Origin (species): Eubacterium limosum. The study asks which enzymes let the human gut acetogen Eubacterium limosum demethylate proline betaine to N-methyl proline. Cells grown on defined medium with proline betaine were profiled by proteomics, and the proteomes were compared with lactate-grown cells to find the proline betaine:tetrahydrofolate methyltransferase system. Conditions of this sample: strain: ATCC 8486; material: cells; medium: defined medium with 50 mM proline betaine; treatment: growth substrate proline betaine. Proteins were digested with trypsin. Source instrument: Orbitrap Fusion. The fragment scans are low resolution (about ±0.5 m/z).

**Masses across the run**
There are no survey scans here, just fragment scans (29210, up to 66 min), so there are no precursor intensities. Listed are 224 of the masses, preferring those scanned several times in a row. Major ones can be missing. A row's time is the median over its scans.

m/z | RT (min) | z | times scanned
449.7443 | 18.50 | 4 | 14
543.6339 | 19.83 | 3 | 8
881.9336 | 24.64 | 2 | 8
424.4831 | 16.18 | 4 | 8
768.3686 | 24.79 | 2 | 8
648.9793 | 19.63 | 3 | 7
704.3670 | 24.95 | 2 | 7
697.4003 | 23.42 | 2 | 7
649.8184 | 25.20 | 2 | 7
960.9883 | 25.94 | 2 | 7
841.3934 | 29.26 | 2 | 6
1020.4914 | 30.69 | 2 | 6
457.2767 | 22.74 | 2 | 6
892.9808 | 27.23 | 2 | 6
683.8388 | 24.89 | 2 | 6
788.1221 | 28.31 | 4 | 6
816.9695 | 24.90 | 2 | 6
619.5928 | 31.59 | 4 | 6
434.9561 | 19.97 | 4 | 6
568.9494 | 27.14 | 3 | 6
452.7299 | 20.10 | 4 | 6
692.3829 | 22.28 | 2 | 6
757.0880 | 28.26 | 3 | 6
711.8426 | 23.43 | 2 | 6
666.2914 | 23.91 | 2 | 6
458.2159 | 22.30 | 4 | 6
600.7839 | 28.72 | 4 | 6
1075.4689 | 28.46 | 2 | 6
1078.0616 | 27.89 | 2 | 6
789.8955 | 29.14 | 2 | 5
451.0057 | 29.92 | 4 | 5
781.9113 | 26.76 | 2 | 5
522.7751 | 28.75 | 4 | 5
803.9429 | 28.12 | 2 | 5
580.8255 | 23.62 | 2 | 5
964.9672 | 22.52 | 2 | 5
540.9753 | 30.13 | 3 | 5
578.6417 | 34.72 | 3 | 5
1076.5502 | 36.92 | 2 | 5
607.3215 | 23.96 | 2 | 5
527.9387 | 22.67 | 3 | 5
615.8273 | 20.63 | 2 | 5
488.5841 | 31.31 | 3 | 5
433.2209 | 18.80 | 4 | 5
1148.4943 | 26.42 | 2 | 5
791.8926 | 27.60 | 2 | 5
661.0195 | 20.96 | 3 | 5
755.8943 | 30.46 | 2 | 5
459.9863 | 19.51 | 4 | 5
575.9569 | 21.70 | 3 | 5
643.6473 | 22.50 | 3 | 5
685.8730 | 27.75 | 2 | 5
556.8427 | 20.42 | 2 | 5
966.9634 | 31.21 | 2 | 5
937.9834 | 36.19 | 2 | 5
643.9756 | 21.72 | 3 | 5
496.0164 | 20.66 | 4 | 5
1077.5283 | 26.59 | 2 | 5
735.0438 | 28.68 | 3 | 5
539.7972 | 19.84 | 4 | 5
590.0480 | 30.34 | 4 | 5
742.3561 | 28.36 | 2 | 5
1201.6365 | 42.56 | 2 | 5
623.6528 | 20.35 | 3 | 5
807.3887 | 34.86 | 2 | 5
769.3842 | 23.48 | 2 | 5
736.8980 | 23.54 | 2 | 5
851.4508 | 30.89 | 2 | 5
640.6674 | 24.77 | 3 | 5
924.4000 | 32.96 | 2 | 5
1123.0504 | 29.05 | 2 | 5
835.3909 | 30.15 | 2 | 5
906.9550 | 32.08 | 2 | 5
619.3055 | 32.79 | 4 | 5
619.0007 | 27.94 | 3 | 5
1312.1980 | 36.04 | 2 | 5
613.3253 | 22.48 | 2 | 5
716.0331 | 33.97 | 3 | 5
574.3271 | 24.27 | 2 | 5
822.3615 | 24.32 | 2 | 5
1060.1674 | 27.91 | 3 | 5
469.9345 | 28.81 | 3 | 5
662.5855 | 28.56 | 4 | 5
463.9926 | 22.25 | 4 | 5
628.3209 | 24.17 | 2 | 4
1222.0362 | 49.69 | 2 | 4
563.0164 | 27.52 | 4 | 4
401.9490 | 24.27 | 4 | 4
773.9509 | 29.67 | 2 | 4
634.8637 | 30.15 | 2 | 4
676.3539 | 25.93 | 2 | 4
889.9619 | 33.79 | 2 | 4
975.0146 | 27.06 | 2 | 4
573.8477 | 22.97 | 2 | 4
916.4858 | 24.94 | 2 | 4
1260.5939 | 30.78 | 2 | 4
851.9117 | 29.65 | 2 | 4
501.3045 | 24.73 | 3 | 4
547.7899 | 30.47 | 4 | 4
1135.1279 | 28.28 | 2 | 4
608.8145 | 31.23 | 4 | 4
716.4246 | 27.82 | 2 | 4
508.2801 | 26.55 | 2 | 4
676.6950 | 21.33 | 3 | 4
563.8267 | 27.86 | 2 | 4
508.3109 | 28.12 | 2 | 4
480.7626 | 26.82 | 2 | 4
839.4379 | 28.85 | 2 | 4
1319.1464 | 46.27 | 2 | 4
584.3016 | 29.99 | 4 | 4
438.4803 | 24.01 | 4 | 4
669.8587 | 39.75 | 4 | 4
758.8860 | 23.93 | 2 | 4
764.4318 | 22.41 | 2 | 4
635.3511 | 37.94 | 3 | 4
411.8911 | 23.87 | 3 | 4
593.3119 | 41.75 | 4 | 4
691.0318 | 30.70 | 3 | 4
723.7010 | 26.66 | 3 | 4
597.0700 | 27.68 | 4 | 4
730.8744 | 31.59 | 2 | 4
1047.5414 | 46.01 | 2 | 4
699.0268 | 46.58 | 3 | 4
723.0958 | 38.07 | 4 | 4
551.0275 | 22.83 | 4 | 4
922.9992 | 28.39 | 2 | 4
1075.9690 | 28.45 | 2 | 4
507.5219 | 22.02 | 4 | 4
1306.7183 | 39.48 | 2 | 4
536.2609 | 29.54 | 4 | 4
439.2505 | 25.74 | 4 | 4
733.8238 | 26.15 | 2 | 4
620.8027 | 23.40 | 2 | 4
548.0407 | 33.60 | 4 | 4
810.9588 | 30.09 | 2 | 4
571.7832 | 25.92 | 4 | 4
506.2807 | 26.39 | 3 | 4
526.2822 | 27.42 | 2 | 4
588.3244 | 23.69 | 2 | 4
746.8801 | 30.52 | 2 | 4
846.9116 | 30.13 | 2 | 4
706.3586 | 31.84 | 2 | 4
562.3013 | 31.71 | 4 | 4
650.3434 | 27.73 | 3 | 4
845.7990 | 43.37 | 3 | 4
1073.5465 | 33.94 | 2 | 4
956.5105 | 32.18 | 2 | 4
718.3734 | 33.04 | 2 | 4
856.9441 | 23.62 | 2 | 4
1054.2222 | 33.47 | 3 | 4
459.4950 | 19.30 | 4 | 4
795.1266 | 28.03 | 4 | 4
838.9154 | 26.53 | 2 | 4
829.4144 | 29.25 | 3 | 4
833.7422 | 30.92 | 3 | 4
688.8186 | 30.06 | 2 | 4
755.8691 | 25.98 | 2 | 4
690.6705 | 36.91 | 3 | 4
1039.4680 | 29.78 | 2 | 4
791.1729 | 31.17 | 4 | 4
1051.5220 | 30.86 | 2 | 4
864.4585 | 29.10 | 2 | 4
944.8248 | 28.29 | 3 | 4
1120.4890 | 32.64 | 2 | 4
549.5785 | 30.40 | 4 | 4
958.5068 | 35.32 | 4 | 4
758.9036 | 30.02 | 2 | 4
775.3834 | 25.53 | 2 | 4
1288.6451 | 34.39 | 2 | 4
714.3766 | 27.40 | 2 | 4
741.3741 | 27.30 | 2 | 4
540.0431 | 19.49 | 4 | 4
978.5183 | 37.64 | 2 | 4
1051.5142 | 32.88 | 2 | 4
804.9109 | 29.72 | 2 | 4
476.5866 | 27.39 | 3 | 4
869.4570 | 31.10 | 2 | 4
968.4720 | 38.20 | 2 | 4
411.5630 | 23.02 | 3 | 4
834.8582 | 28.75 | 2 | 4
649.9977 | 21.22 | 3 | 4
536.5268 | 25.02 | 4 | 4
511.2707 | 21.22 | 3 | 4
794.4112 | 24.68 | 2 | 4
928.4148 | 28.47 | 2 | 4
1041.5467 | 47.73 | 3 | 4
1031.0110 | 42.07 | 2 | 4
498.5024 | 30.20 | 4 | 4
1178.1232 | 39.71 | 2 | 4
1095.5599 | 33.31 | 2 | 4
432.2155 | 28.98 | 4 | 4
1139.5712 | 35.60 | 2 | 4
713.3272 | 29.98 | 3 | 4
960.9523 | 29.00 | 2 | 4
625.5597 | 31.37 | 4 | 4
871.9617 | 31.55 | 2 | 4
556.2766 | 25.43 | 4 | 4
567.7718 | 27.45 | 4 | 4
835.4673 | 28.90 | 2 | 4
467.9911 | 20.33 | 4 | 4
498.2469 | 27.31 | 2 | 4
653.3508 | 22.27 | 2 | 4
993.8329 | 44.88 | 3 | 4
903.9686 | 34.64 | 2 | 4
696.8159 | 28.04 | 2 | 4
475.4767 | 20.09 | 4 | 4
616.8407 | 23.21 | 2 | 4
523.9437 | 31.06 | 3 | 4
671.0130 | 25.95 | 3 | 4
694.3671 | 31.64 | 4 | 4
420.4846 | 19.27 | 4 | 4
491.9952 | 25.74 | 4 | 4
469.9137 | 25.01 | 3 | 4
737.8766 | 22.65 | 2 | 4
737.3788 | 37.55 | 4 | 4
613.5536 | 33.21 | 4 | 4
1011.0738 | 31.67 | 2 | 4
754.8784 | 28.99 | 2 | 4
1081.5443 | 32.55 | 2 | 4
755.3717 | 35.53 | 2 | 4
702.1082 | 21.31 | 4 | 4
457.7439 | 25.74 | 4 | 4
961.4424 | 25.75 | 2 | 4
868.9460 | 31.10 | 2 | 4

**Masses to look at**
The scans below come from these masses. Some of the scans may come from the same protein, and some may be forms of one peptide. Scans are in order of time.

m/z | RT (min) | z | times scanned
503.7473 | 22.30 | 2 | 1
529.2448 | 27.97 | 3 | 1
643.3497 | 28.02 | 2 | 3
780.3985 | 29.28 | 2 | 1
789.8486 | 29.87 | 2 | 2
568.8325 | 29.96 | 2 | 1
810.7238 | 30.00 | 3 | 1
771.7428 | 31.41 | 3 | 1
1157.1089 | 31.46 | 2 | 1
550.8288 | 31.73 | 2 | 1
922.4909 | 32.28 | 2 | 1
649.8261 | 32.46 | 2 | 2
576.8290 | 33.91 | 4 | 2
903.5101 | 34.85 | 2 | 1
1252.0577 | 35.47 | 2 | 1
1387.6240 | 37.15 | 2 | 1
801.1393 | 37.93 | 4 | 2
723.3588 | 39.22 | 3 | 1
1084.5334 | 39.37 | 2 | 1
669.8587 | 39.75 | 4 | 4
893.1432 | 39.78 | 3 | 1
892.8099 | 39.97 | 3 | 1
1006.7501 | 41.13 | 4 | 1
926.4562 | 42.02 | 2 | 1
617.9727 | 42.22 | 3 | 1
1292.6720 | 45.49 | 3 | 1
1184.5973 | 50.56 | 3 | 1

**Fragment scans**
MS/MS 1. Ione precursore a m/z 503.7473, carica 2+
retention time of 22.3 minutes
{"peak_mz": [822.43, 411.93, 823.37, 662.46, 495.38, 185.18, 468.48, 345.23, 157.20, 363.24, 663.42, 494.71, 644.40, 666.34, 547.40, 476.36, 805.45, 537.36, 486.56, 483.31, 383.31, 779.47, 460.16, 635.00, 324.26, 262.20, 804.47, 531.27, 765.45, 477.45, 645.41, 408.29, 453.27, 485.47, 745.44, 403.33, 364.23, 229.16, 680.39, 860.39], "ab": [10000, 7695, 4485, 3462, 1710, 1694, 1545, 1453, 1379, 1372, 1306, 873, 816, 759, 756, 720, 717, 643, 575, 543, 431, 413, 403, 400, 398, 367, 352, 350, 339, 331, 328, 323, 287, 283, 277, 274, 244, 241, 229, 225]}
Call: ALC(+57.02)DALTDK, 0.99
Protein: Serine hydroxymethyltransferase (glyA, A0AAC9QUD8)
Peaks accounted for: 262.20 (y_2), 363.24 (y_3), 476.36 (y_4), 547.40 (y_5), 662.46 (y_6), 822.43 (y_7), 411.93 (y_7^2+), 468.48 (y_8^2+), 185.18 (b_2), 345.23 (b_3), 460.16 (b_4), 531.27 (b_5), 644.40 (b_6), 745.44 (b_7), 860.39 (b_8), 804.47 (y_7-H2O), 805.45 (y_7-NH3), 157.20 (a_2), 494.71 (prec-H2O^2+), 364.23 (y_3 iso1), 663.42 (y_6 iso1), 823.37 (y_7 iso1)

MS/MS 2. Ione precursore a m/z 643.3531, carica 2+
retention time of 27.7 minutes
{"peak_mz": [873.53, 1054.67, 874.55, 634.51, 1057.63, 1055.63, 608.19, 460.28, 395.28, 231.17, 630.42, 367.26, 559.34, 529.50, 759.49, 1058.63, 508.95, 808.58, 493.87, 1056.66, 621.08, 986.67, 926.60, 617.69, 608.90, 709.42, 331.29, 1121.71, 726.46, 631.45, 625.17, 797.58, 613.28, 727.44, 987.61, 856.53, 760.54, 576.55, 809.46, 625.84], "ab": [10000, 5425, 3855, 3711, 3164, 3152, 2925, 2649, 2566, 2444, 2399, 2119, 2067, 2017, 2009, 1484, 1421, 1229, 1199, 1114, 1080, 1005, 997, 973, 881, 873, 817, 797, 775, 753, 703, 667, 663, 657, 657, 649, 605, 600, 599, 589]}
Call: EVAINEAVELAK, 0.99
Protein: Transcription antitermination protein NusB (nusB, A0AAC9QU37)
Peaks accounted for: 331.29 (y_3), 460.28 (y_4), 559.34 (y_5), 630.42 (y_6), 759.49 (y_7), 873.53 (y_8), 986.67 (y_9), 493.87 (y_9^2+), 1057.63 (y_10), 529.50 (y_10^2+), 727.44 (b_7), 613.28 (y_6-NH3), 856.53 (y_8-NH3), 395.28 (b_4-H2O), 709.42 (b_7-H2O), 1121.71 (b_11-H2O), 634.51 (prec-H2O^2+), 631.45 (y_6 iso1), 760.54 (y_7 iso1), 874.55 (y_8 iso1), 987.61 (y_9 iso1), 1058.63 (y_10 iso1)

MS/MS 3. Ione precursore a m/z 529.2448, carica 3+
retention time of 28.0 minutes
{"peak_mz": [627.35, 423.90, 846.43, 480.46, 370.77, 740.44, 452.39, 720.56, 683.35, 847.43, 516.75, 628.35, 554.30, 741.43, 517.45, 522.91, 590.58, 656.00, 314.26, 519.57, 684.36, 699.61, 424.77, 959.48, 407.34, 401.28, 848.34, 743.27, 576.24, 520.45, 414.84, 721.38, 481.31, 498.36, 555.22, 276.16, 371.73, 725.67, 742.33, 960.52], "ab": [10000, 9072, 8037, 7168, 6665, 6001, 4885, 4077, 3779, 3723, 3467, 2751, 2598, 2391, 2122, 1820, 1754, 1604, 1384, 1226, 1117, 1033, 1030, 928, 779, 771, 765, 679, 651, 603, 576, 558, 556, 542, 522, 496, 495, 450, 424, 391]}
Call: REDPEIYEFMEK, 0.99
Protein: Serine hydroxymethyltransferase (glyA, A0AAC9QUD8)
Peaks accounted for: 276.16 (y_2), 407.34 (y_3), 554.30 (y_4), 683.35 (y_5), 846.43 (y_6), 423.90 (y_6^2+), 959.48 (y_7), 480.46 (y_7^2+), 401.28 (b_3), 498.36 (b_4), 627.35 (b_5), 314.26 (b_5^2+), 740.44 (b_6), 370.77 (b_6^2+), 452.39 (b_7^2+), 516.75 (b_8^2+), 590.58 (b_9^2+), 656.00 (b_10^2+), 720.56 (b_11^2+), 414.84 (y_6-H2O^2+), 555.22 (y_4 iso1), 628.35 (b_5 iso1), 684.36 (y_5 iso1), 741.43 (b_6 iso1), 847.43 (y_6 iso1), 960.52 (y_7 iso1)

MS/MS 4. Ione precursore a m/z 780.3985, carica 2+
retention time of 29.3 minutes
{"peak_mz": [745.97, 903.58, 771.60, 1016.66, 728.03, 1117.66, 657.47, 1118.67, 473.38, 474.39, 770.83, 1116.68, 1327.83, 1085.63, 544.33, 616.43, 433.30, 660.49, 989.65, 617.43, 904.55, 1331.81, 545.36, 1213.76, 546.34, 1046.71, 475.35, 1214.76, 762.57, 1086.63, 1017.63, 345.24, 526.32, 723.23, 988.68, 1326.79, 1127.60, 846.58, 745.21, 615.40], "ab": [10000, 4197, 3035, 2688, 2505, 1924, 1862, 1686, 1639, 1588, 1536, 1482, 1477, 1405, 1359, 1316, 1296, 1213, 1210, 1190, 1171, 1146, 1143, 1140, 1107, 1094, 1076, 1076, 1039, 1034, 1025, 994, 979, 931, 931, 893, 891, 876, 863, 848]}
Call: EADDILGSVNITANK, 0.90
Protein: Serine hydroxymethyltransferase (glyA, A0AAC9QUD8)
Peaks accounted for: 433.30 (y_4), 660.49 (y_6), 846.58 (y_8), 903.58 (y_9), 1016.66 (y_10), 544.33 (b_5), 657.47 (b_6), 1127.60 (b_11), 526.32 (b_5-H2O), 771.60 (prec-H2O^2+), 904.55 (y_9 iso1), 1017.63 (y_10 iso1)

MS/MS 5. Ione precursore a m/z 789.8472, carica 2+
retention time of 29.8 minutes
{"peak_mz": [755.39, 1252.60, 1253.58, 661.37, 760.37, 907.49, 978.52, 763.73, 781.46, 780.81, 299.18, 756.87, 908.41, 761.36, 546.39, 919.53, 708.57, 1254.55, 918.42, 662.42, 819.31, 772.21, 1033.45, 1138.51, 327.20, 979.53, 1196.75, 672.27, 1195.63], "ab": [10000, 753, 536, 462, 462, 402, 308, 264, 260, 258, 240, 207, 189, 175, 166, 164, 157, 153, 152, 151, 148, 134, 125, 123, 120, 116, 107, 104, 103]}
Call: YYGGC(+57.02)AFVDEIER, 0.99
Protein: Serine hydroxymethyltransferase (glyA, A0AAC9QUD8)
Peaks accounted for: 661.37 (y_5), 760.37 (y_6), 907.49 (y_7), 978.52 (y_8), 1252.60 (y_11), 327.20 (b_2), 672.27 (b_6), 819.31 (b_7), 918.42 (b_8), 1033.45 (b_9), 299.18 (a_2), 780.81 (prec-H2O^2+), 662.42 (y_5 iso1), 761.36 (y_6 iso1), 908.41 (y_7 iso1), 979.53 (y_8 iso1), 1253.58 (y_11 iso1)

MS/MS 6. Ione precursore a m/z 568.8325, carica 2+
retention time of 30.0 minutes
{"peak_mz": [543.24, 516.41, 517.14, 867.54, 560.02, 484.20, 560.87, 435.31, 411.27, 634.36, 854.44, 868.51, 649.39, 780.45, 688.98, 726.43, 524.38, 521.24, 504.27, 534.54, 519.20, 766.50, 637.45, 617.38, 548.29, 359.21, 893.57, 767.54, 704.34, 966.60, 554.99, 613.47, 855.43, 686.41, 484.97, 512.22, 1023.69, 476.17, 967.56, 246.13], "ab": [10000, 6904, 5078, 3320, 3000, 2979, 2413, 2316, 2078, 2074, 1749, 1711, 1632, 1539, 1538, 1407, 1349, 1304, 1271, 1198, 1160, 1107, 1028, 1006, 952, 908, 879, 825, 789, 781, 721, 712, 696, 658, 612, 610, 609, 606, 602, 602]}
Call: LGVTELLYTK, 0.99
Protein: Transcription antitermination protein NusB (nusB, A0AAC9QU37)
Peaks accounted for: 411.27 (y_3), 524.38 (y_4), 637.45 (y_5), 766.50 (y_6), 867.54 (y_7), 966.60 (y_8), 1023.69 (y_9), 512.22 (y_9^2+), 613.47 (b_6), 726.43 (b_7), 560.02 (prec-H2O^2+), 868.51 (y_7 iso1), 967.56 (y_8 iso1)

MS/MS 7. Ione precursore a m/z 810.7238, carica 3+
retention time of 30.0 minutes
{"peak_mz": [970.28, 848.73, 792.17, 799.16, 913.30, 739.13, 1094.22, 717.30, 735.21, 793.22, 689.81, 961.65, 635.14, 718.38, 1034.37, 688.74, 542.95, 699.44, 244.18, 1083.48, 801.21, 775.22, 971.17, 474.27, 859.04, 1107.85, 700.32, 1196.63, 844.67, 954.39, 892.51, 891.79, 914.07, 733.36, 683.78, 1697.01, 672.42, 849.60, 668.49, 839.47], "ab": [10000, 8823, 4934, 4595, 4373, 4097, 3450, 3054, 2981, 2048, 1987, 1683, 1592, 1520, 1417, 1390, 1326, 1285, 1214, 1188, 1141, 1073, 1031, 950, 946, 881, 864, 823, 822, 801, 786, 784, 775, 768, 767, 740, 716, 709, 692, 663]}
Call: ESFQNELNAEAIHYNTLPDPK, 0.99
Protein: Sel1 repeat family protein (B2M23_07945, A0AAC9QTT3)
Peaks accounted for: 244.18 (y_2), 542.95 (y_9^2+), 635.14 (y_11^2+), 699.44 (y_12^2+), 792.17 (y_14^2+), 848.73 (y_15^2+), 913.30 (y_16^2+), 970.28 (y_17^2+), 1034.37 (y_18^2+), 689.81 (y_18^3+), 1107.85 (y_19^2+), 739.13 (y_19^3+), 1094.22 (b_19^2+), 839.47 (y_15-H2O^2+), 683.78 (y_18-H2O^3+), 717.30 (b_6-H2O), 474.27 (b_4-H2O or y_8^2+), 735.21 (b_6 or y_13^2+), 718.38 (b_6-H2O iso1)

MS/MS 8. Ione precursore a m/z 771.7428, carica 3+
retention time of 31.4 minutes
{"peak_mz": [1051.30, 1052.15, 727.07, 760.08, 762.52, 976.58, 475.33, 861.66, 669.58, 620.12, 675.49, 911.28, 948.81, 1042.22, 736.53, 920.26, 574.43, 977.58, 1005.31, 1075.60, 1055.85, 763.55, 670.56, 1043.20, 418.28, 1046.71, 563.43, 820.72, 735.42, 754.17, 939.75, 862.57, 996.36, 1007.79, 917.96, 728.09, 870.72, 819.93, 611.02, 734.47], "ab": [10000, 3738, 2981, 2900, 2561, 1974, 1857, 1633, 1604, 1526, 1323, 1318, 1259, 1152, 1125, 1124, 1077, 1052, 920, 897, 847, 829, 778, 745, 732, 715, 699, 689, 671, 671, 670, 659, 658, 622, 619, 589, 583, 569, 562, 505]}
Call: IVSGGTDNHLMLVDVSTVGLTGK, 0.99
Protein: Serine hydroxymethyltransferase (glyA, A0AAC9QUD8)
Peaks accounted for: 418.28 (y_4), 475.33 (y_5), 574.43 (y_6), 675.49 (y_7), 762.52 (y_8), 976.58 (y_10), 1007.79 (y_20^2+), 1051.30 (y_21^2+), 563.43 (b_11^2+), 620.12 (b_12^2+), 669.58 (b_13^2+), 727.07 (b_14^2+), 819.93 (b_16^2+), 870.72 (b_17^2+), 920.26 (b_18^2+), 948.81 (b_19^2+), 1005.31 (b_20^2+), 1055.85 (b_21^2+), 1042.22 (y_21-H2O^2+), 611.02 (b_12-H2O^2+), 1046.71 (b_21-H2O^2+), 861.66 (y_9 or b_17-H2O^2+), 763.55 (y_8 iso1), 977.58 (y_10 iso1)

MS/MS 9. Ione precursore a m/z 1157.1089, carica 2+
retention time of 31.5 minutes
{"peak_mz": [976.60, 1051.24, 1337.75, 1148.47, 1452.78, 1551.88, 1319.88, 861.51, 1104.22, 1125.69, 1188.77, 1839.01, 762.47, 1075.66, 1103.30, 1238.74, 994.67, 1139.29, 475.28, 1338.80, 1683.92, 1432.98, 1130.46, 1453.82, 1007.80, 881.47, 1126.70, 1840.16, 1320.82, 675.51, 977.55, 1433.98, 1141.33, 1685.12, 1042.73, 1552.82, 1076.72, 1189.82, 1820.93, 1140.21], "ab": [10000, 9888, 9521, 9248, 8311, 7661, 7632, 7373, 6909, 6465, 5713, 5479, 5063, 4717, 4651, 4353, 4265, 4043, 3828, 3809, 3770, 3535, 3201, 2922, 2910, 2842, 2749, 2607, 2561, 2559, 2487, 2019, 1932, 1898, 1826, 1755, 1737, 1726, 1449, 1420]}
Same neutral mass as scan 8, in a different charge state and at about the same time. The peaks in common include scan 8's y_5, y_7, y_8, y_10, y_20^2+ and y_21^2+.
Call: IVSGGTDNHLMLVDVSTVGLTGK, 0.99
Protein: Serine hydroxymethyltransferase (glyA, A0AAC9QUD8)
Peaks accounted for: 475.28 (y_5), 675.51 (y_7), 762.47 (y_8), 861.51 (y_9), 976.60 (y_10), 1075.66 (y_11), 1188.77 (y_12), 1319.88 (y_13), 1432.98 (y_14), 1683.92 (y_16), 1007.80 (y_20^2+), 1051.24 (y_21^2+), 881.47 (b_9), 994.67 (b_10), 1125.69 (b_11), 1238.74 (b_12), 1337.75 (b_13), 1452.78 (b_14), 1551.88 (b_15), 1839.01 (b_18), 1820.93 (b_18-H2O), 1148.47 (prec-H2O^2+), 1076.72 (y_11 iso1), 1126.70 (b_11 iso1), 1189.82 (y_12 iso1), 1320.82 (y_13 iso1), 1338.80 (b_13 iso1), 1433.98 (y_14 iso1), 1453.82 (b_14 iso1), 1552.82 (b_15 iso1), 1840.16 (b_18 iso1)

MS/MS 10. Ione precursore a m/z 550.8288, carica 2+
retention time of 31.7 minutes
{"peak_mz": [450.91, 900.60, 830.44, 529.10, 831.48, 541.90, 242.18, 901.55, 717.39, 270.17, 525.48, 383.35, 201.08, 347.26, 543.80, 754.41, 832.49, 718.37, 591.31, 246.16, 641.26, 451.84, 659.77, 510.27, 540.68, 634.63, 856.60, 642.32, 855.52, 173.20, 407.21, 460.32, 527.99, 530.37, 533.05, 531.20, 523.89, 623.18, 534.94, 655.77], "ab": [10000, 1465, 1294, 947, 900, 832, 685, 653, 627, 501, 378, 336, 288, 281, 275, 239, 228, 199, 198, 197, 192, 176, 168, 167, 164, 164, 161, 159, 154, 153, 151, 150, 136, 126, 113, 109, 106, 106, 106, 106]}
Call: SIPVLMLTAR, 0.99
Protein: Stage 0 sporulation protein A homolog (PTZ04_07800, A0ABT5UMQ1)
Peaks accounted for: 246.16 (y_2), 347.26 (y_3), 900.60 (y_8), 450.91 (y_8^2+), 201.08 (b_2), 754.41 (b_7), 855.52 (b_8), 270.17 (a_3), 541.90 (prec-H2O^2+), 901.55 (y_8 iso1)

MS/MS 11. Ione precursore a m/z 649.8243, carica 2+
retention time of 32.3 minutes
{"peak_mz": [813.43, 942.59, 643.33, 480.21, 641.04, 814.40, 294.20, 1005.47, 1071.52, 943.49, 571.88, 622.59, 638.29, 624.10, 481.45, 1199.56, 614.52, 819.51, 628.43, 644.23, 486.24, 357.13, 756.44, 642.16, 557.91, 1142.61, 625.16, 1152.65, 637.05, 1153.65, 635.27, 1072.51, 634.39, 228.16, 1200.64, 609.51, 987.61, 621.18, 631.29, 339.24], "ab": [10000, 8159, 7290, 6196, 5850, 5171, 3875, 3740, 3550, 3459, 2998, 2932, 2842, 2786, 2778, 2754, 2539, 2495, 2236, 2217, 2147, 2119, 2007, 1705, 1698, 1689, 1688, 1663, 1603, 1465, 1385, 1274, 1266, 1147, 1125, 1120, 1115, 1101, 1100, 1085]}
Call: VGAEEGLYWFK, 0.99
Protein: Sel1 repeat family protein (B2M23_07945, A0AAC9QTT3)
Peaks accounted for: 294.20 (y_2), 480.21 (y_3), 643.33 (y_4), 756.44 (y_5), 813.43 (y_6), 942.59 (y_7), 1071.52 (y_8), 1142.61 (y_9), 571.88 (y_9^2+), 1199.56 (y_10), 228.16 (b_3), 357.13 (b_4), 486.24 (b_5), 819.51 (b_8), 1005.47 (b_9), 1152.65 (b_10), 339.24 (b_4-H2O), 638.29 (b_7-H2O), 641.04 (prec-H2O^2+), 644.23 (y_4 iso1), 814.40 (y_6 iso1), 943.49 (y_7 iso1), 1072.51 (y_8 iso1), 1153.65 (b_10 iso1), 1200.64 (y_10 iso1)

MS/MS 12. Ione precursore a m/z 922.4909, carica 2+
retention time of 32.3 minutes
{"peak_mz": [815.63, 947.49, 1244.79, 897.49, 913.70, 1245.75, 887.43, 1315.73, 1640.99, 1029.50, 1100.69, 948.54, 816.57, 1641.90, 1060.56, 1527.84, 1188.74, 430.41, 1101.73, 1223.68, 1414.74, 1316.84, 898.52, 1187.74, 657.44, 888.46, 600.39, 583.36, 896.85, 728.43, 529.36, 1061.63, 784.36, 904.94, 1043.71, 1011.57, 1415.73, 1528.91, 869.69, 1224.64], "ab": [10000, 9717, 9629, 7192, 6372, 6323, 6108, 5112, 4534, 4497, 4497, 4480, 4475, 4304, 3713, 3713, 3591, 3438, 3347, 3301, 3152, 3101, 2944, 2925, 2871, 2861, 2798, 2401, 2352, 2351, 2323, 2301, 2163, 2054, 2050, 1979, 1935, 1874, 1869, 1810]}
Call: NVSDLAGSGDISAQVLLGK, 0.99
Protein: Sel1 repeat family protein (B2M23_07945, A0AAC9QTT3)
Peaks accounted for: 430.41 (y_4), 728.43 (y_7), 815.63 (y_8), 1043.71 (y_10), 1100.69 (y_11), 1187.74 (y_12), 1244.79 (y_13), 600.39 (b_6), 1029.50 (b_11), 1414.74 (b_15), 1527.84 (b_16), 1640.99 (b_17), 583.36 (b_6-NH3), 784.36 (b_9-NH3), 1011.57 (b_11-H2O), 529.36 (b_5 or y_5), 657.44 (b_7 or y_6), 1315.73 (y_14 or b_14), 913.70 (prec-H2O^2+), 816.57 (y_8 iso1), 1101.73 (y_11 iso1), 1245.75 (y_13 iso1), 1415.73 (b_15 iso1), 1528.91 (b_16 iso1), 1641.90 (b_17 iso1)

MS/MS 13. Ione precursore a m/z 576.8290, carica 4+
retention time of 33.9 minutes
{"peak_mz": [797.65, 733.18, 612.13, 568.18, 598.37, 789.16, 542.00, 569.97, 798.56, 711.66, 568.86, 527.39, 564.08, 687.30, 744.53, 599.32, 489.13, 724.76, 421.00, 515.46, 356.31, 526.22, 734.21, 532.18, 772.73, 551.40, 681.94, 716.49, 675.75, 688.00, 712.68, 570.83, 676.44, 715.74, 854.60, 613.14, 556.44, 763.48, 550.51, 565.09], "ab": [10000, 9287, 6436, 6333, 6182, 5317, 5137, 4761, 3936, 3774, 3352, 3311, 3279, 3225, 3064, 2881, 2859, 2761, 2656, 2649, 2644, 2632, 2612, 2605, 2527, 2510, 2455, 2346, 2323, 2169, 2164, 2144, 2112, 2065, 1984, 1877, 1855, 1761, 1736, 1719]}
Call: KVIDAALENQAAIDALIASHLK, 0.90
Protein: Transcription antitermination protein NusB (nusB, A0AAC9QU37)
Peaks accounted for: 612.13 (y_12^2+), 733.18 (y_14^2+), 489.13 (y_14^3+), 797.65 (y_15^2+), 569.97 (y_16^3+), 527.39 (b_5), 598.37 (b_6), 711.66 (b_7), 356.31 (b_7^2+), 421.00 (b_8^2+), 542.00 (b_10^2+), 763.48 (y_7-H2O), 599.32 (b_6 iso1), 712.68 (b_7 iso1)

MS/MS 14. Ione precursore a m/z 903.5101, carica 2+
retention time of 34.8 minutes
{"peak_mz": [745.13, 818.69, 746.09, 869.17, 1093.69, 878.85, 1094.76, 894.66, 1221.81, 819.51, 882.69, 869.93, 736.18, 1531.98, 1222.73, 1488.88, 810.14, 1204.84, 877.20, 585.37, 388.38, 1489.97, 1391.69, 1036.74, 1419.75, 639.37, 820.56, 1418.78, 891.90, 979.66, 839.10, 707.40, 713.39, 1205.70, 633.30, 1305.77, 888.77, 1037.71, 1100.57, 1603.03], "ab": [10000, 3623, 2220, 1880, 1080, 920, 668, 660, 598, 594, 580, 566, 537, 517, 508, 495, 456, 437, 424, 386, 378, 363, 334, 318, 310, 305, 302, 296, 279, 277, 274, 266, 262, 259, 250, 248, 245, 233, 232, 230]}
Call: AVFPGIQGGPLMHIIAGK, 0.99
Protein: Serine hydroxymethyltransferase (glyA, A0AAC9QUD8)
Peaks accounted for: 388.38 (y_4), 882.69 (y_8), 979.66 (y_9), 1036.74 (y_10), 1093.69 (y_11), 1221.81 (y_12), 1488.88 (y_15), 745.13 (y_15^2+), 818.69 (y_16^2+), 585.37 (b_6), 713.39 (b_7), 1037.71 (b_11), 1305.77 (b_13), 1418.78 (b_14), 1531.98 (b_15), 1603.03 (b_16), 1204.84 (y_12-NH3), 894.66 (prec-H2O^2+), 1094.76 (y_11 iso1), 1205.70 (y_12-NH3 iso1), 1222.73 (y_12 iso1), 1419.75 (b_14 iso1), 1489.97 (y_15 iso1)

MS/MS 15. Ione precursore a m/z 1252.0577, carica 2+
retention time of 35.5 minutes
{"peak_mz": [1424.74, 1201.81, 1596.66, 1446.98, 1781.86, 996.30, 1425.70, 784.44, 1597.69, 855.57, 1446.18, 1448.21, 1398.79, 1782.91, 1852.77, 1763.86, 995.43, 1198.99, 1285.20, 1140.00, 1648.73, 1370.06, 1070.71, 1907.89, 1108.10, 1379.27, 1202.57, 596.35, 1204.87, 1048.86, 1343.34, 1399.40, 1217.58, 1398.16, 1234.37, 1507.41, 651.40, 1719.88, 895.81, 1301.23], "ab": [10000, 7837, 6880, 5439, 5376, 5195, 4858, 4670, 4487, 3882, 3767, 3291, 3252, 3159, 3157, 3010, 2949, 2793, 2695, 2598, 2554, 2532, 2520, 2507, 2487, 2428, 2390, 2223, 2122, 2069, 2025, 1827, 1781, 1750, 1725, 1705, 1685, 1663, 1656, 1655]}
Call: NFFELAGQGDPEDEVAGMTGGYAK, 0.90
Protein: Transcription antitermination protein NusB (nusB, A0AAC9QU37)
Peaks accounted for: 596.35 (y_6), 784.44 (y_8), 855.57 (y_9), 1424.74 (y_14), 1596.66 (y_16), 1781.86 (y_18), 1852.77 (y_19), 651.40 (b_5), 1648.73 (b_15), 1719.88 (b_16), 1907.89 (b_18), 1425.70 (y_14 iso1), 1597.69 (y_16 iso1), 1782.91 (y_18 iso1)

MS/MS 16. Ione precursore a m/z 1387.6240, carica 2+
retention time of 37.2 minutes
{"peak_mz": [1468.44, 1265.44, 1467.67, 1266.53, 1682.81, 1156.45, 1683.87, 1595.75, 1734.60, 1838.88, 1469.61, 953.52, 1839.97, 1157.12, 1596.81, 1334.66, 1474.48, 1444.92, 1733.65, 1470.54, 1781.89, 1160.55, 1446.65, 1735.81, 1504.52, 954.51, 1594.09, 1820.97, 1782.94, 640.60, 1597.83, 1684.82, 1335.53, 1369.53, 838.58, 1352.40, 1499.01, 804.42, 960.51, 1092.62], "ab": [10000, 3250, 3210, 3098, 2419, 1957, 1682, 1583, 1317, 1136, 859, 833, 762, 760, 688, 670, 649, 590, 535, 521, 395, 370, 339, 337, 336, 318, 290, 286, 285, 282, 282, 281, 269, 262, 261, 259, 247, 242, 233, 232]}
Call: YFN(+0.98)FISYGVSPDSETIDYEELER, 0.40; or YFNFISYGVSPDSETIDYEELER selected as M+1, 0.40
The extra dalton could be deamidation or an isotope peak.
Protein: Serine hydroxymethyltransferase (glyA, A0AAC9QUD8)
Peaks accounted for (best match): 838.58 (y_6), 953.52 (y_7), 1595.75 (y_13), 1682.81 (y_14), 1781.89 (y_15), 1838.88 (y_16), 1092.62 (b_9), 1820.97 (y_16-H2O), 954.51 (y_7 iso1), 1596.81 (y_13 iso1), 1683.87 (y_14 iso1), 1782.94 (y_15 iso1), 1839.97 (y_16 iso1)

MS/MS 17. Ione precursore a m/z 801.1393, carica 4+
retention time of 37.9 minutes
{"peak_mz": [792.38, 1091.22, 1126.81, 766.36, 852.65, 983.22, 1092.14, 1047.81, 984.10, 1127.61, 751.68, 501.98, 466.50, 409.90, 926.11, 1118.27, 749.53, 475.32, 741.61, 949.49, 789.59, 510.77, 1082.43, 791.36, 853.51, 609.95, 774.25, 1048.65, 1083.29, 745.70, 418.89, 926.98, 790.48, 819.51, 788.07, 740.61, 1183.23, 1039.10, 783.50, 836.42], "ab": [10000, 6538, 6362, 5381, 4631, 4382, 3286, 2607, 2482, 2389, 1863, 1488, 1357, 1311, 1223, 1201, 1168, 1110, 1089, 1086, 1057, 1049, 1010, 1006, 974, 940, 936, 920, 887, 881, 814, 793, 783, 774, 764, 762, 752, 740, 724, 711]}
Call: QQSHIELIASENFVSEAVMEAMGSHLTNK selected as M+1, 0.90
Protein: Serine hydroxymethyltransferase (glyA, A0AAC9QUD8)
Peaks accounted for: 475.32 (y_4), 852.65 (y_16^2+), 926.11 (y_17^2+), 983.22 (y_18^2+), 1047.81 (y_19^2+), 1091.22 (y_20^2+), 1126.81 (y_21^2+), 751.68 (y_21^3+), 1183.23 (y_22^2+), 836.42 (b_7), 418.89 (b_7^2+), 949.49 (b_8), 510.77 (b_9^2+), 749.53 (b_13^2+), 819.51 (b_7-NH3), 609.95 (y_11^2+ or b_11-H2O^2+)

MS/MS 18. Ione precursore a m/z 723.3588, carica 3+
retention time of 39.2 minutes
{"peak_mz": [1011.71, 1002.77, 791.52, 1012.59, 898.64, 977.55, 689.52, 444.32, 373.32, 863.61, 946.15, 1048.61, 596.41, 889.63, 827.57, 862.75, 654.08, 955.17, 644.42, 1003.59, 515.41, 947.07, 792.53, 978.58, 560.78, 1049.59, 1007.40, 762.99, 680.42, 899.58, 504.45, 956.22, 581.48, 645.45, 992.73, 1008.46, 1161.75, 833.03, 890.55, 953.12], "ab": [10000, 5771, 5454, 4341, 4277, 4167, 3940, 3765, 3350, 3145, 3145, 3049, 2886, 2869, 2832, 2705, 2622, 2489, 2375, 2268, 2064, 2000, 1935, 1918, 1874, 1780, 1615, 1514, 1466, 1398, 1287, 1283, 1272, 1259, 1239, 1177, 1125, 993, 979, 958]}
Call: GMKEEDMSVIADAFEAALIK, 0.99
Protein: Serine hydroxymethyltransferase (glyA, A0AAC9QUD8)
Peaks accounted for: 373.32 (y_3), 444.32 (y_4), 515.41 (y_5), 644.42 (y_6), 791.52 (y_7), 977.55 (y_9), 1048.61 (y_10), 1161.75 (y_11), 581.48 (y_11^2+), 1007.40 (b_9), 504.45 (b_9^2+), 560.78 (b_10^2+), 596.41 (b_11^2+), 654.08 (b_12^2+), 689.52 (b_13^2+), 762.99 (b_14^2+), 827.57 (b_15^2+), 898.64 (b_17^2+), 955.17 (b_18^2+), 1011.71 (b_19^2+), 680.42 (b_13-H2O^2+), 889.63 (b_17-H2O^2+), 946.15 (b_18-H2O^2+), 645.45 (y_6 iso1), 792.53 (y_7 iso1), 978.58 (y_9 iso1), 1008.46 (b_9 iso1), 1049.59 (y_10 iso1)

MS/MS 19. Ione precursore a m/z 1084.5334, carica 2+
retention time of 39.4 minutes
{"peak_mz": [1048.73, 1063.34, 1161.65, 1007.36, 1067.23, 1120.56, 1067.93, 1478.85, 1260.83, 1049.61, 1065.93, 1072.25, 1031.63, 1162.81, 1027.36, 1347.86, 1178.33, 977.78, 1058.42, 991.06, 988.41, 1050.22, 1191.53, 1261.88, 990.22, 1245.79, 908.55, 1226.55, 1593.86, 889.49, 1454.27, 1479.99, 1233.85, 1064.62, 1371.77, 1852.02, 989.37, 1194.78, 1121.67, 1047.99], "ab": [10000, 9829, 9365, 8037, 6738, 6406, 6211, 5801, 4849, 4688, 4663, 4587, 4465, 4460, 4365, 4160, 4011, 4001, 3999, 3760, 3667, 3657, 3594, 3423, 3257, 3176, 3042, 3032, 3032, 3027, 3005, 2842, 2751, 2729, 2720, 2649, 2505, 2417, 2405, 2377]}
Same neutral mass as scan 18, at another charge and at about the same time. Recurring here: scan 18's b_9, y_9, y_10 and y_11.
Call: GMKEEDMSVIADAFEAALIK, 0.90
Protein: Serine hydroxymethyltransferase (glyA, A0AAC9QUD8)
Peaks accounted for: 977.78 (y_9), 1048.73 (y_10), 1161.65 (y_11), 1260.83 (y_12), 1347.86 (y_13), 1478.85 (y_14), 1593.86 (y_15), 1852.02 (y_17), 908.55 (b_8), 1007.36 (b_9), 1120.56 (b_10), 1191.53 (b_11), 1049.61 (y_10 iso1), 1121.67 (b_10 iso1), 1162.81 (y_11 iso1), 1261.88 (y_12 iso1), 1479.99 (y_14 iso1)

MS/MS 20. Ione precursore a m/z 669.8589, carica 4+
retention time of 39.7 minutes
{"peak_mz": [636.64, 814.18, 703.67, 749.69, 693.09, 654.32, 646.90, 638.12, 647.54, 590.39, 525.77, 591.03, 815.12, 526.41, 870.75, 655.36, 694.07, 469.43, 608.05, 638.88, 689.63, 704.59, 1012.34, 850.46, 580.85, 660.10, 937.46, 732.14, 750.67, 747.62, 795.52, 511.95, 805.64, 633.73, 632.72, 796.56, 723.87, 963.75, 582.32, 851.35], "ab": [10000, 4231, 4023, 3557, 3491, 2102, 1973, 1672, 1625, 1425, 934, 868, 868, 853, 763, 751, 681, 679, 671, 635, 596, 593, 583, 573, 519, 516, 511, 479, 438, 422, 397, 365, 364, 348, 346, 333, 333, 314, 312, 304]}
Call: AAAHFGVPDALELLGDLYLQGHAGLK, 0.90
Protein: Sel1 repeat family protein (B2M23_07945, A0AAC9QTT3)
Peaks accounted for: 582.32 (y_6), 693.09 (y_13^2+), 749.69 (y_14^2+), 814.18 (y_15^2+), 870.75 (y_16^2+), 963.75 (y_18^2+), 1012.34 (y_19^2+), 654.32 (b_7), 937.46 (b_10), 525.77 (b_11^2+), 590.39 (b_12^2+), 646.90 (b_13^2+), 703.67 (b_14^2+), 638.12 (b_13-H2O^2+), 655.36 (b_7 iso1)

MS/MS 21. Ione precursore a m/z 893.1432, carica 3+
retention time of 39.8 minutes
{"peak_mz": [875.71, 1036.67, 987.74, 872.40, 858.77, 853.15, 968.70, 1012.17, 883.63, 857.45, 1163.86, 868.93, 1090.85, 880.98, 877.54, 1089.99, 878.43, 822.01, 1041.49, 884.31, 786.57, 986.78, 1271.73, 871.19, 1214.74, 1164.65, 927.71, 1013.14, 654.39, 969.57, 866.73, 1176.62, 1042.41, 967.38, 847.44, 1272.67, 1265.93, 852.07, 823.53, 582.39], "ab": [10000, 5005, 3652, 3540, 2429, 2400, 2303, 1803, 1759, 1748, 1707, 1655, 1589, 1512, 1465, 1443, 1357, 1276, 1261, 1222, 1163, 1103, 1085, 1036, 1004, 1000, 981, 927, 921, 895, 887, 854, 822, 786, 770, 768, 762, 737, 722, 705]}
Call: AAAHFGVPDALELLGDLYLQGHAGLK selected as M+1, 0.90
Protein: Sel1 repeat family protein (B2M23_07945, A0AAC9QTT3)
Peaks accounted for: 582.39 (y_6), 823.53 (y_8), 986.78 (y_9), 1214.74 (y_11), 1271.73 (y_12), 1012.17 (y_19^2+), 1163.86 (y_22^2+), 822.01 (y_23^3+), 654.39 (b_7), 927.71 (b_18^2+), 1265.93 (b_25^2+), 968.70 (y_9-H2O), 969.57 (y_9-H2O iso1), 1272.67 (y_12 iso1)

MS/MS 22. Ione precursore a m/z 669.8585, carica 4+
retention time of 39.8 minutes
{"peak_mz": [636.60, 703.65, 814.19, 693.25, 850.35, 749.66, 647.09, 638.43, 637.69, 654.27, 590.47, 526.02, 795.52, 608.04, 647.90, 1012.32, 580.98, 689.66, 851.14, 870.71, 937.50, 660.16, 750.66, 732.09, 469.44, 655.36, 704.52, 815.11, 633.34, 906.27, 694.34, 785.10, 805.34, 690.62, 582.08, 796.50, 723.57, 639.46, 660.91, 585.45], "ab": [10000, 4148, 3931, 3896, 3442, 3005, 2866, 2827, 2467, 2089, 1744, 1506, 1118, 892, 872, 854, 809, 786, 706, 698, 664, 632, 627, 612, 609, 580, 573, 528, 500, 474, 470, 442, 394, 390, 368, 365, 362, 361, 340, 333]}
The same precursor as scan 20 and at about the same time. Shared peaks include that scan's b_12^2+, b_13^2+, b_14^2+, y_13^2+, y_14^2+, y_15^2+, y_16^2+ and y_19^2+.
Call: AAAHFGVPDALELLGDLYLQGHAGLK, 0.90
Protein: Sel1 repeat family protein (B2M23_07945, A0AAC9QTT3)
Peaks accounted for: 608.04 (y_11^2+), 636.60 (y_12^2+), 693.25 (y_13^2+), 749.66 (y_14^2+), 814.19 (y_15^2+), 870.71 (y_16^2+), 580.98 (y_16^3+), 906.27 (y_17^2+), 1012.32 (y_19^2+), 654.27 (b_7), 937.50 (b_10), 526.02 (b_11^2+), 590.47 (b_12^2+), 647.09 (b_13^2+), 703.65 (b_14^2+), 732.09 (b_15^2+), 655.36 (b_7 iso1)

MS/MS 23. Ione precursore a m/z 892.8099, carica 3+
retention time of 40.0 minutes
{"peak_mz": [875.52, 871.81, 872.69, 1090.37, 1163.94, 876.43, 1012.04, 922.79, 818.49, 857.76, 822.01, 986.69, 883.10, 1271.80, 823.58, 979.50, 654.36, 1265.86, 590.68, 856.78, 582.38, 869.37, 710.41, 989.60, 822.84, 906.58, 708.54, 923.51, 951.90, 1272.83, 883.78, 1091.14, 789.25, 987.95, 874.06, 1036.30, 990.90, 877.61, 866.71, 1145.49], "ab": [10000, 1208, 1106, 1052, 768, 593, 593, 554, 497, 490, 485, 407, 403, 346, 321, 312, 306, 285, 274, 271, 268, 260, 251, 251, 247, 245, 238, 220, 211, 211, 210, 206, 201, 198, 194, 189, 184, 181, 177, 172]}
Same neutral mass as scan 20, in a different charge state and at about the same time. Shared peaks include scan 20's b_7, y_6 and y_19^2+.
Call: AAAHFGVPDALELLGDLYLQGHAGLK, 0.99
Protein: Sel1 repeat family protein (B2M23_07945, A0AAC9QTT3)
Peaks accounted for: 582.38 (y_6), 710.41 (y_7), 823.58 (y_8), 986.69 (y_9), 1271.80 (y_12), 1012.04 (y_19^2+), 1090.37 (y_21^2+), 1163.94 (y_22^2+), 654.36 (b_7), 1265.86 (b_25^2+), 1272.83 (y_12 iso1)

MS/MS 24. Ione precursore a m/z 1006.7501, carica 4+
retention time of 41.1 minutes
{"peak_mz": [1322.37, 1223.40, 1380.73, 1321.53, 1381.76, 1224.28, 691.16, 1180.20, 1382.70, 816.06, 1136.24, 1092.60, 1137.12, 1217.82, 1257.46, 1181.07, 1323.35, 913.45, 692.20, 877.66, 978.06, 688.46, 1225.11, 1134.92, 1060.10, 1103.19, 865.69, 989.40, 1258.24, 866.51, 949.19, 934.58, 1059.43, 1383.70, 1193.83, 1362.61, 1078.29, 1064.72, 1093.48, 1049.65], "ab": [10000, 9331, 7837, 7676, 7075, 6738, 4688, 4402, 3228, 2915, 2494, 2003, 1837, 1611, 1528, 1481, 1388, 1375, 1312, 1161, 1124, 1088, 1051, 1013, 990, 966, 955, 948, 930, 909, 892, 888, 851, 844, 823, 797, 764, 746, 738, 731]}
Call: ANDALMMVDMAHIAGLVAAGLHQNPVPYADFVTTTTHK selected as M+3, 0.45; or AN(+0.98)DALMMVDMAHIAGLVAAGLHQNPVPYADFVTTTTHK selected as M+2, 0.30; or ANDALMMVDMAHIAGLVAAGLHQN(+0.98)PVPYADFVTTTTHK selected as M+2, 0.10
The extra dalton could be deamidation or an isotope peak.
Protein: Serine hydroxymethyltransferase (glyA, A0AAC9QUD8)
Peaks accounted for (best match): 688.46 (y_6), 934.58 (y_8), 1049.65 (y_9), 1380.73 (y_12), 691.16 (y_12^2+), 1134.92 (y_21^2+), 1059.43 (y_30^3+), 1136.24 (y_32^3+), 1092.60 (b_10), 877.66 (b_17^2+), 1223.40 (b_24^2+), 816.06 (b_24^3+), 1321.53 (b_26^2+), 1362.61 (y_12-H2O), 1064.72 (a_10), 1093.48 (b_10 iso1), 1381.76 (y_12 iso1)

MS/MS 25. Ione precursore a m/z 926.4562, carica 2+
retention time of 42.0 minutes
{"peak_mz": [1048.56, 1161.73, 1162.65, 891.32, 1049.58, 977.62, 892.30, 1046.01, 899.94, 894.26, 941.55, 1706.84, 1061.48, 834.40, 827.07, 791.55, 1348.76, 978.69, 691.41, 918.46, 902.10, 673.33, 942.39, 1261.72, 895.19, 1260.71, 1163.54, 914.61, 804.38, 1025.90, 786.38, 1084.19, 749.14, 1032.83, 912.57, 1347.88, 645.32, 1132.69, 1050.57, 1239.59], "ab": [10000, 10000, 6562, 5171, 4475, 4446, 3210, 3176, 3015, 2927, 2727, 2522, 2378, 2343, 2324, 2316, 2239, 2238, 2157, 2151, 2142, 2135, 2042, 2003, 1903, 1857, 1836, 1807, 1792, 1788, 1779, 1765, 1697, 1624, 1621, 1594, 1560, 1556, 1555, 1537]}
Relative to scan 19, this peptide measures about 316.15 Da lighter. The peaks in common include scan 19's y_9, y_10, y_11, y_12 and y_13. Moved by the same mass: that scan's b_9 to 691.41 (b_6 here), b_10 to 804.38 (b_7 here).
Call: EEDMSVIADAFEAALIK, 0.90
Protein: Serine hydroxymethyltransferase (glyA, A0AAC9QUD8)
Peaks accounted for: 791.55 (y_7), 977.62 (y_9), 1048.56 (y_10), 1161.73 (y_11), 1260.71 (y_12), 1347.88 (y_13), 691.41 (b_6), 804.38 (b_7), 1061.48 (b_10), 673.33 (b_6-H2O), 786.38 (b_7-H2O), 978.69 (y_9 iso1), 1049.58 (y_10 iso1), 1162.65 (y_11 iso1)

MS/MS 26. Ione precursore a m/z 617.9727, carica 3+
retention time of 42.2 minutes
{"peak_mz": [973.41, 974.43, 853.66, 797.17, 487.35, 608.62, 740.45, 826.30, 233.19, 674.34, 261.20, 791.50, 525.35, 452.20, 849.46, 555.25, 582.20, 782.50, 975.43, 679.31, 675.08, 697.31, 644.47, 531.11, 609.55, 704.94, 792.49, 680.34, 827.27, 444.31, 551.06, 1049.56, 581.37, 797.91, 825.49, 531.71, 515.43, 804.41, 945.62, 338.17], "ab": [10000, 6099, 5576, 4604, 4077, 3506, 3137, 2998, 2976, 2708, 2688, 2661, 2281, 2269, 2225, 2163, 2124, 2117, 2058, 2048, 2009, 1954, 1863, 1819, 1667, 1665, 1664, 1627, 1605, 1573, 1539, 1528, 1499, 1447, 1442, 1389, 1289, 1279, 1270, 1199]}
Against scan 18, this peptide measures about 316.16 Da lighter. The peaks in common include that scan's y_4, y_5, y_6, y_7 and y_11^2+. Moved by the same mass, divided by the ion's charge: that scan's b_13^2+ to 531.11 (b_10^2+ here), b_19^2+ to 853.66 (b_16^2+ here).
Call: EEDMSVIADAFEAALIK, 0.99
Protein: Serine hydroxymethyltransferase (glyA, A0AAC9QUD8)
Peaks accounted for: 444.31 (y_4), 515.43 (y_5), 644.47 (y_6), 791.50 (y_7), 581.37 (y_11^2+), 674.34 (y_13^2+), 797.91 (y_15^2+), 804.41 (b_7), 531.11 (b_10^2+), 704.94 (b_13^2+), 853.66 (b_16^2+), 792.49 (y_7 iso1)

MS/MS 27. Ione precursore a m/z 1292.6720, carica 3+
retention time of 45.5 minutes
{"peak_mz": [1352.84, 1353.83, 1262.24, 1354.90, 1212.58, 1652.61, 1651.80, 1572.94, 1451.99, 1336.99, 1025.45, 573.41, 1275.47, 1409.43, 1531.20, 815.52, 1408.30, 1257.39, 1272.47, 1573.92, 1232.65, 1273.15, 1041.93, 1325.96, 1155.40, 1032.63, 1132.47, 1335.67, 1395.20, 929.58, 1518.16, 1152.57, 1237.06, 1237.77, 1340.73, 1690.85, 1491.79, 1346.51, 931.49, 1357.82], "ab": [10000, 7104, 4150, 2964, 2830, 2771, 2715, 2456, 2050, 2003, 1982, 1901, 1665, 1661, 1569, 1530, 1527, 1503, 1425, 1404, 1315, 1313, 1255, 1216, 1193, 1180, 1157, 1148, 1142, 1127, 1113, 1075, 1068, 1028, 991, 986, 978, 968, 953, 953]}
Call: unknown

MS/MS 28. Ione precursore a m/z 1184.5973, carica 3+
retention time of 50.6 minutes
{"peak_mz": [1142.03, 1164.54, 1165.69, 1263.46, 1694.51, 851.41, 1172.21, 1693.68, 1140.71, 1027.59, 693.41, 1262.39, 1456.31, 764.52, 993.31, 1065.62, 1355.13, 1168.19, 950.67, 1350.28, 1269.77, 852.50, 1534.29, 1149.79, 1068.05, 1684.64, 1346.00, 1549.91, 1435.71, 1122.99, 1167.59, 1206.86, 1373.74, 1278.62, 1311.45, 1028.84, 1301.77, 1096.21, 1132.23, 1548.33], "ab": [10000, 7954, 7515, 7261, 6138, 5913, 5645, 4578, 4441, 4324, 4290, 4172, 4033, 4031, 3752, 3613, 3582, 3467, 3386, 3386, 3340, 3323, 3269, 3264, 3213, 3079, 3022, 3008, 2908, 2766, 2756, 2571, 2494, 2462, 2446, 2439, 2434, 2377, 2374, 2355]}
Call: VDLEALTTAILEC(+57.02)IDNETLGTIVDVSASDGSTVK selected as M+2, 0.90
Protein: YvlB/LiaX N-terminal domain-containing protein (B2M23_20605, A0AAC9QXY3)
Peaks accounted for: 693.41 (y_7), 764.52 (y_8), 851.41 (y_9), 950.67 (y_10), 1065.62 (y_11), 1164.54 (y_12), 1435.71 (y_15), 1262.39 (y_24^2+), 1027.59 (b_10), 1140.71 (b_11), 1269.77 (b_12), 1350.28 (b_25^2+), 1132.23 (y_22-H2O^2+), 1549.91 (b_30-H2O^2+), 852.50 (y_9 iso1)

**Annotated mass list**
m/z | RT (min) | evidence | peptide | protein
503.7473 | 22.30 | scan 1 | ALC(+57.02)DALTDK | glyA
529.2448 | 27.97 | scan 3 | REDPEIYEFMEK | glyA
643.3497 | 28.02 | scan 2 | EVAINEAVELAK | nusB
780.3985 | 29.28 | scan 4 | EADDILGSVNITANK | glyA
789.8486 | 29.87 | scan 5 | YYGGC(+57.02)AFVDEIER | glyA
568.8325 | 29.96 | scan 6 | LGVTELLYTK | nusB
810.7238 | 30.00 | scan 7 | ESFQNELNAEAIHYNTLPDPK | Sel1 repeat family protein (A0AAC9QTT3)
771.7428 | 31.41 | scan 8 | IVSGGTDNHLMLVDVSTVGLTGK | glyA
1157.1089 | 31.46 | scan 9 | IVSGGTDNHLMLVDVSTVGLTGK | glyA
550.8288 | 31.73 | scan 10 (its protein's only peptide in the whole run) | SIPVLMLTAR | Stage 0 sporulation protein A homolog (A0ABT5UMQ1) (rests on one peptide)
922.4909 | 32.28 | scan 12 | NVSDLAGSGDISAQVLLGK | Sel1 repeat family protein (A0AAC9QTT3)
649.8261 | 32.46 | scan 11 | VGAEEGLYWFK | Sel1 repeat family protein (A0AAC9QTT3)
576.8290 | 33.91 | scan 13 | KVIDAALENQAAIDALIASHLK | nusB
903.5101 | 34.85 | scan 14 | AVFPGIQGGPLMHIIAGK | glyA
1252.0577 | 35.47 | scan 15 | NFFELAGQGDPEDEVAGMTGGYAK | nusB
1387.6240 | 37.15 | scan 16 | YFN(+0.98)FISYGVSPDSETIDYEELER (uncertain) | glyA
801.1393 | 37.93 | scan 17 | QQSHIELIASENFVSEAVMEAMGSHLTNK selected as M+1 | glyA
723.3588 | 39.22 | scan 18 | GMKEEDMSVIADAFEAALIK | glyA
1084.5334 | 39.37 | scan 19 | GMKEEDMSVIADAFEAALIK | glyA
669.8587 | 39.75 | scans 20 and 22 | AAAHFGVPDALELLGDLYLQGHAGLK | Sel1 repeat family protein (A0AAC9QTT3)
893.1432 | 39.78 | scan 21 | AAAHFGVPDALELLGDLYLQGHAGLK selected as M+1 | Sel1 repeat family protein (A0AAC9QTT3)
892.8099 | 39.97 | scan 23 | AAAHFGVPDALELLGDLYLQGHAGLK | Sel1 repeat family protein (A0AAC9QTT3)
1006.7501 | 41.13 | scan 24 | ANDALMMVDMAHIAGLVAAGLHQNPVPYADFVTTTTHK selected as M+3 (uncertain) | glyA
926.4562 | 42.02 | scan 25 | EEDMSVIADAFEAALIK | glyA
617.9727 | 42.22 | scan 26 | EEDMSVIADAFEAALIK | glyA
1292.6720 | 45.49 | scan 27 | unknown | -
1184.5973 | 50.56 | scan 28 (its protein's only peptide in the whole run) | VDLEALTTAILEC(+57.02)IDNETLGTIVDVSASDGSTVK selected as M+2 | YvlB/LiaX N-terminal domain-containing protein (A0AAC9QXY3) (rests on one peptide)

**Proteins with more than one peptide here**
- Scans 1, 3, 4, 5, 8, 9, 14, 16, 17, 18, 19, 24, 25 and 26: 11 peptides of Serine hydroxymethyltransferase (glyA, A0AAC9QUD8). These scans cover residues 8-19, 24-52, 62-74, 137-159, 191-228, 251-268, 293-301, 305-342 and 369-388 of its 409 residues.
- Scans 2, 6, 13 and 15: 4 peptides of Transcription antitermination protein NusB (nusB, A0AAC9QU37). These scans cover residues 32-77, 95-104 and 108-119 of its 148 residues.
- Scans 7, 11, 12, 20, 21, 22 and 23: 4 peptides of Sel1 repeat family protein (B2M23_07945, A0AAC9QTT3). These scans cover residues 108-128, 147-165, 175-185 and 296-321 of its 337 residues.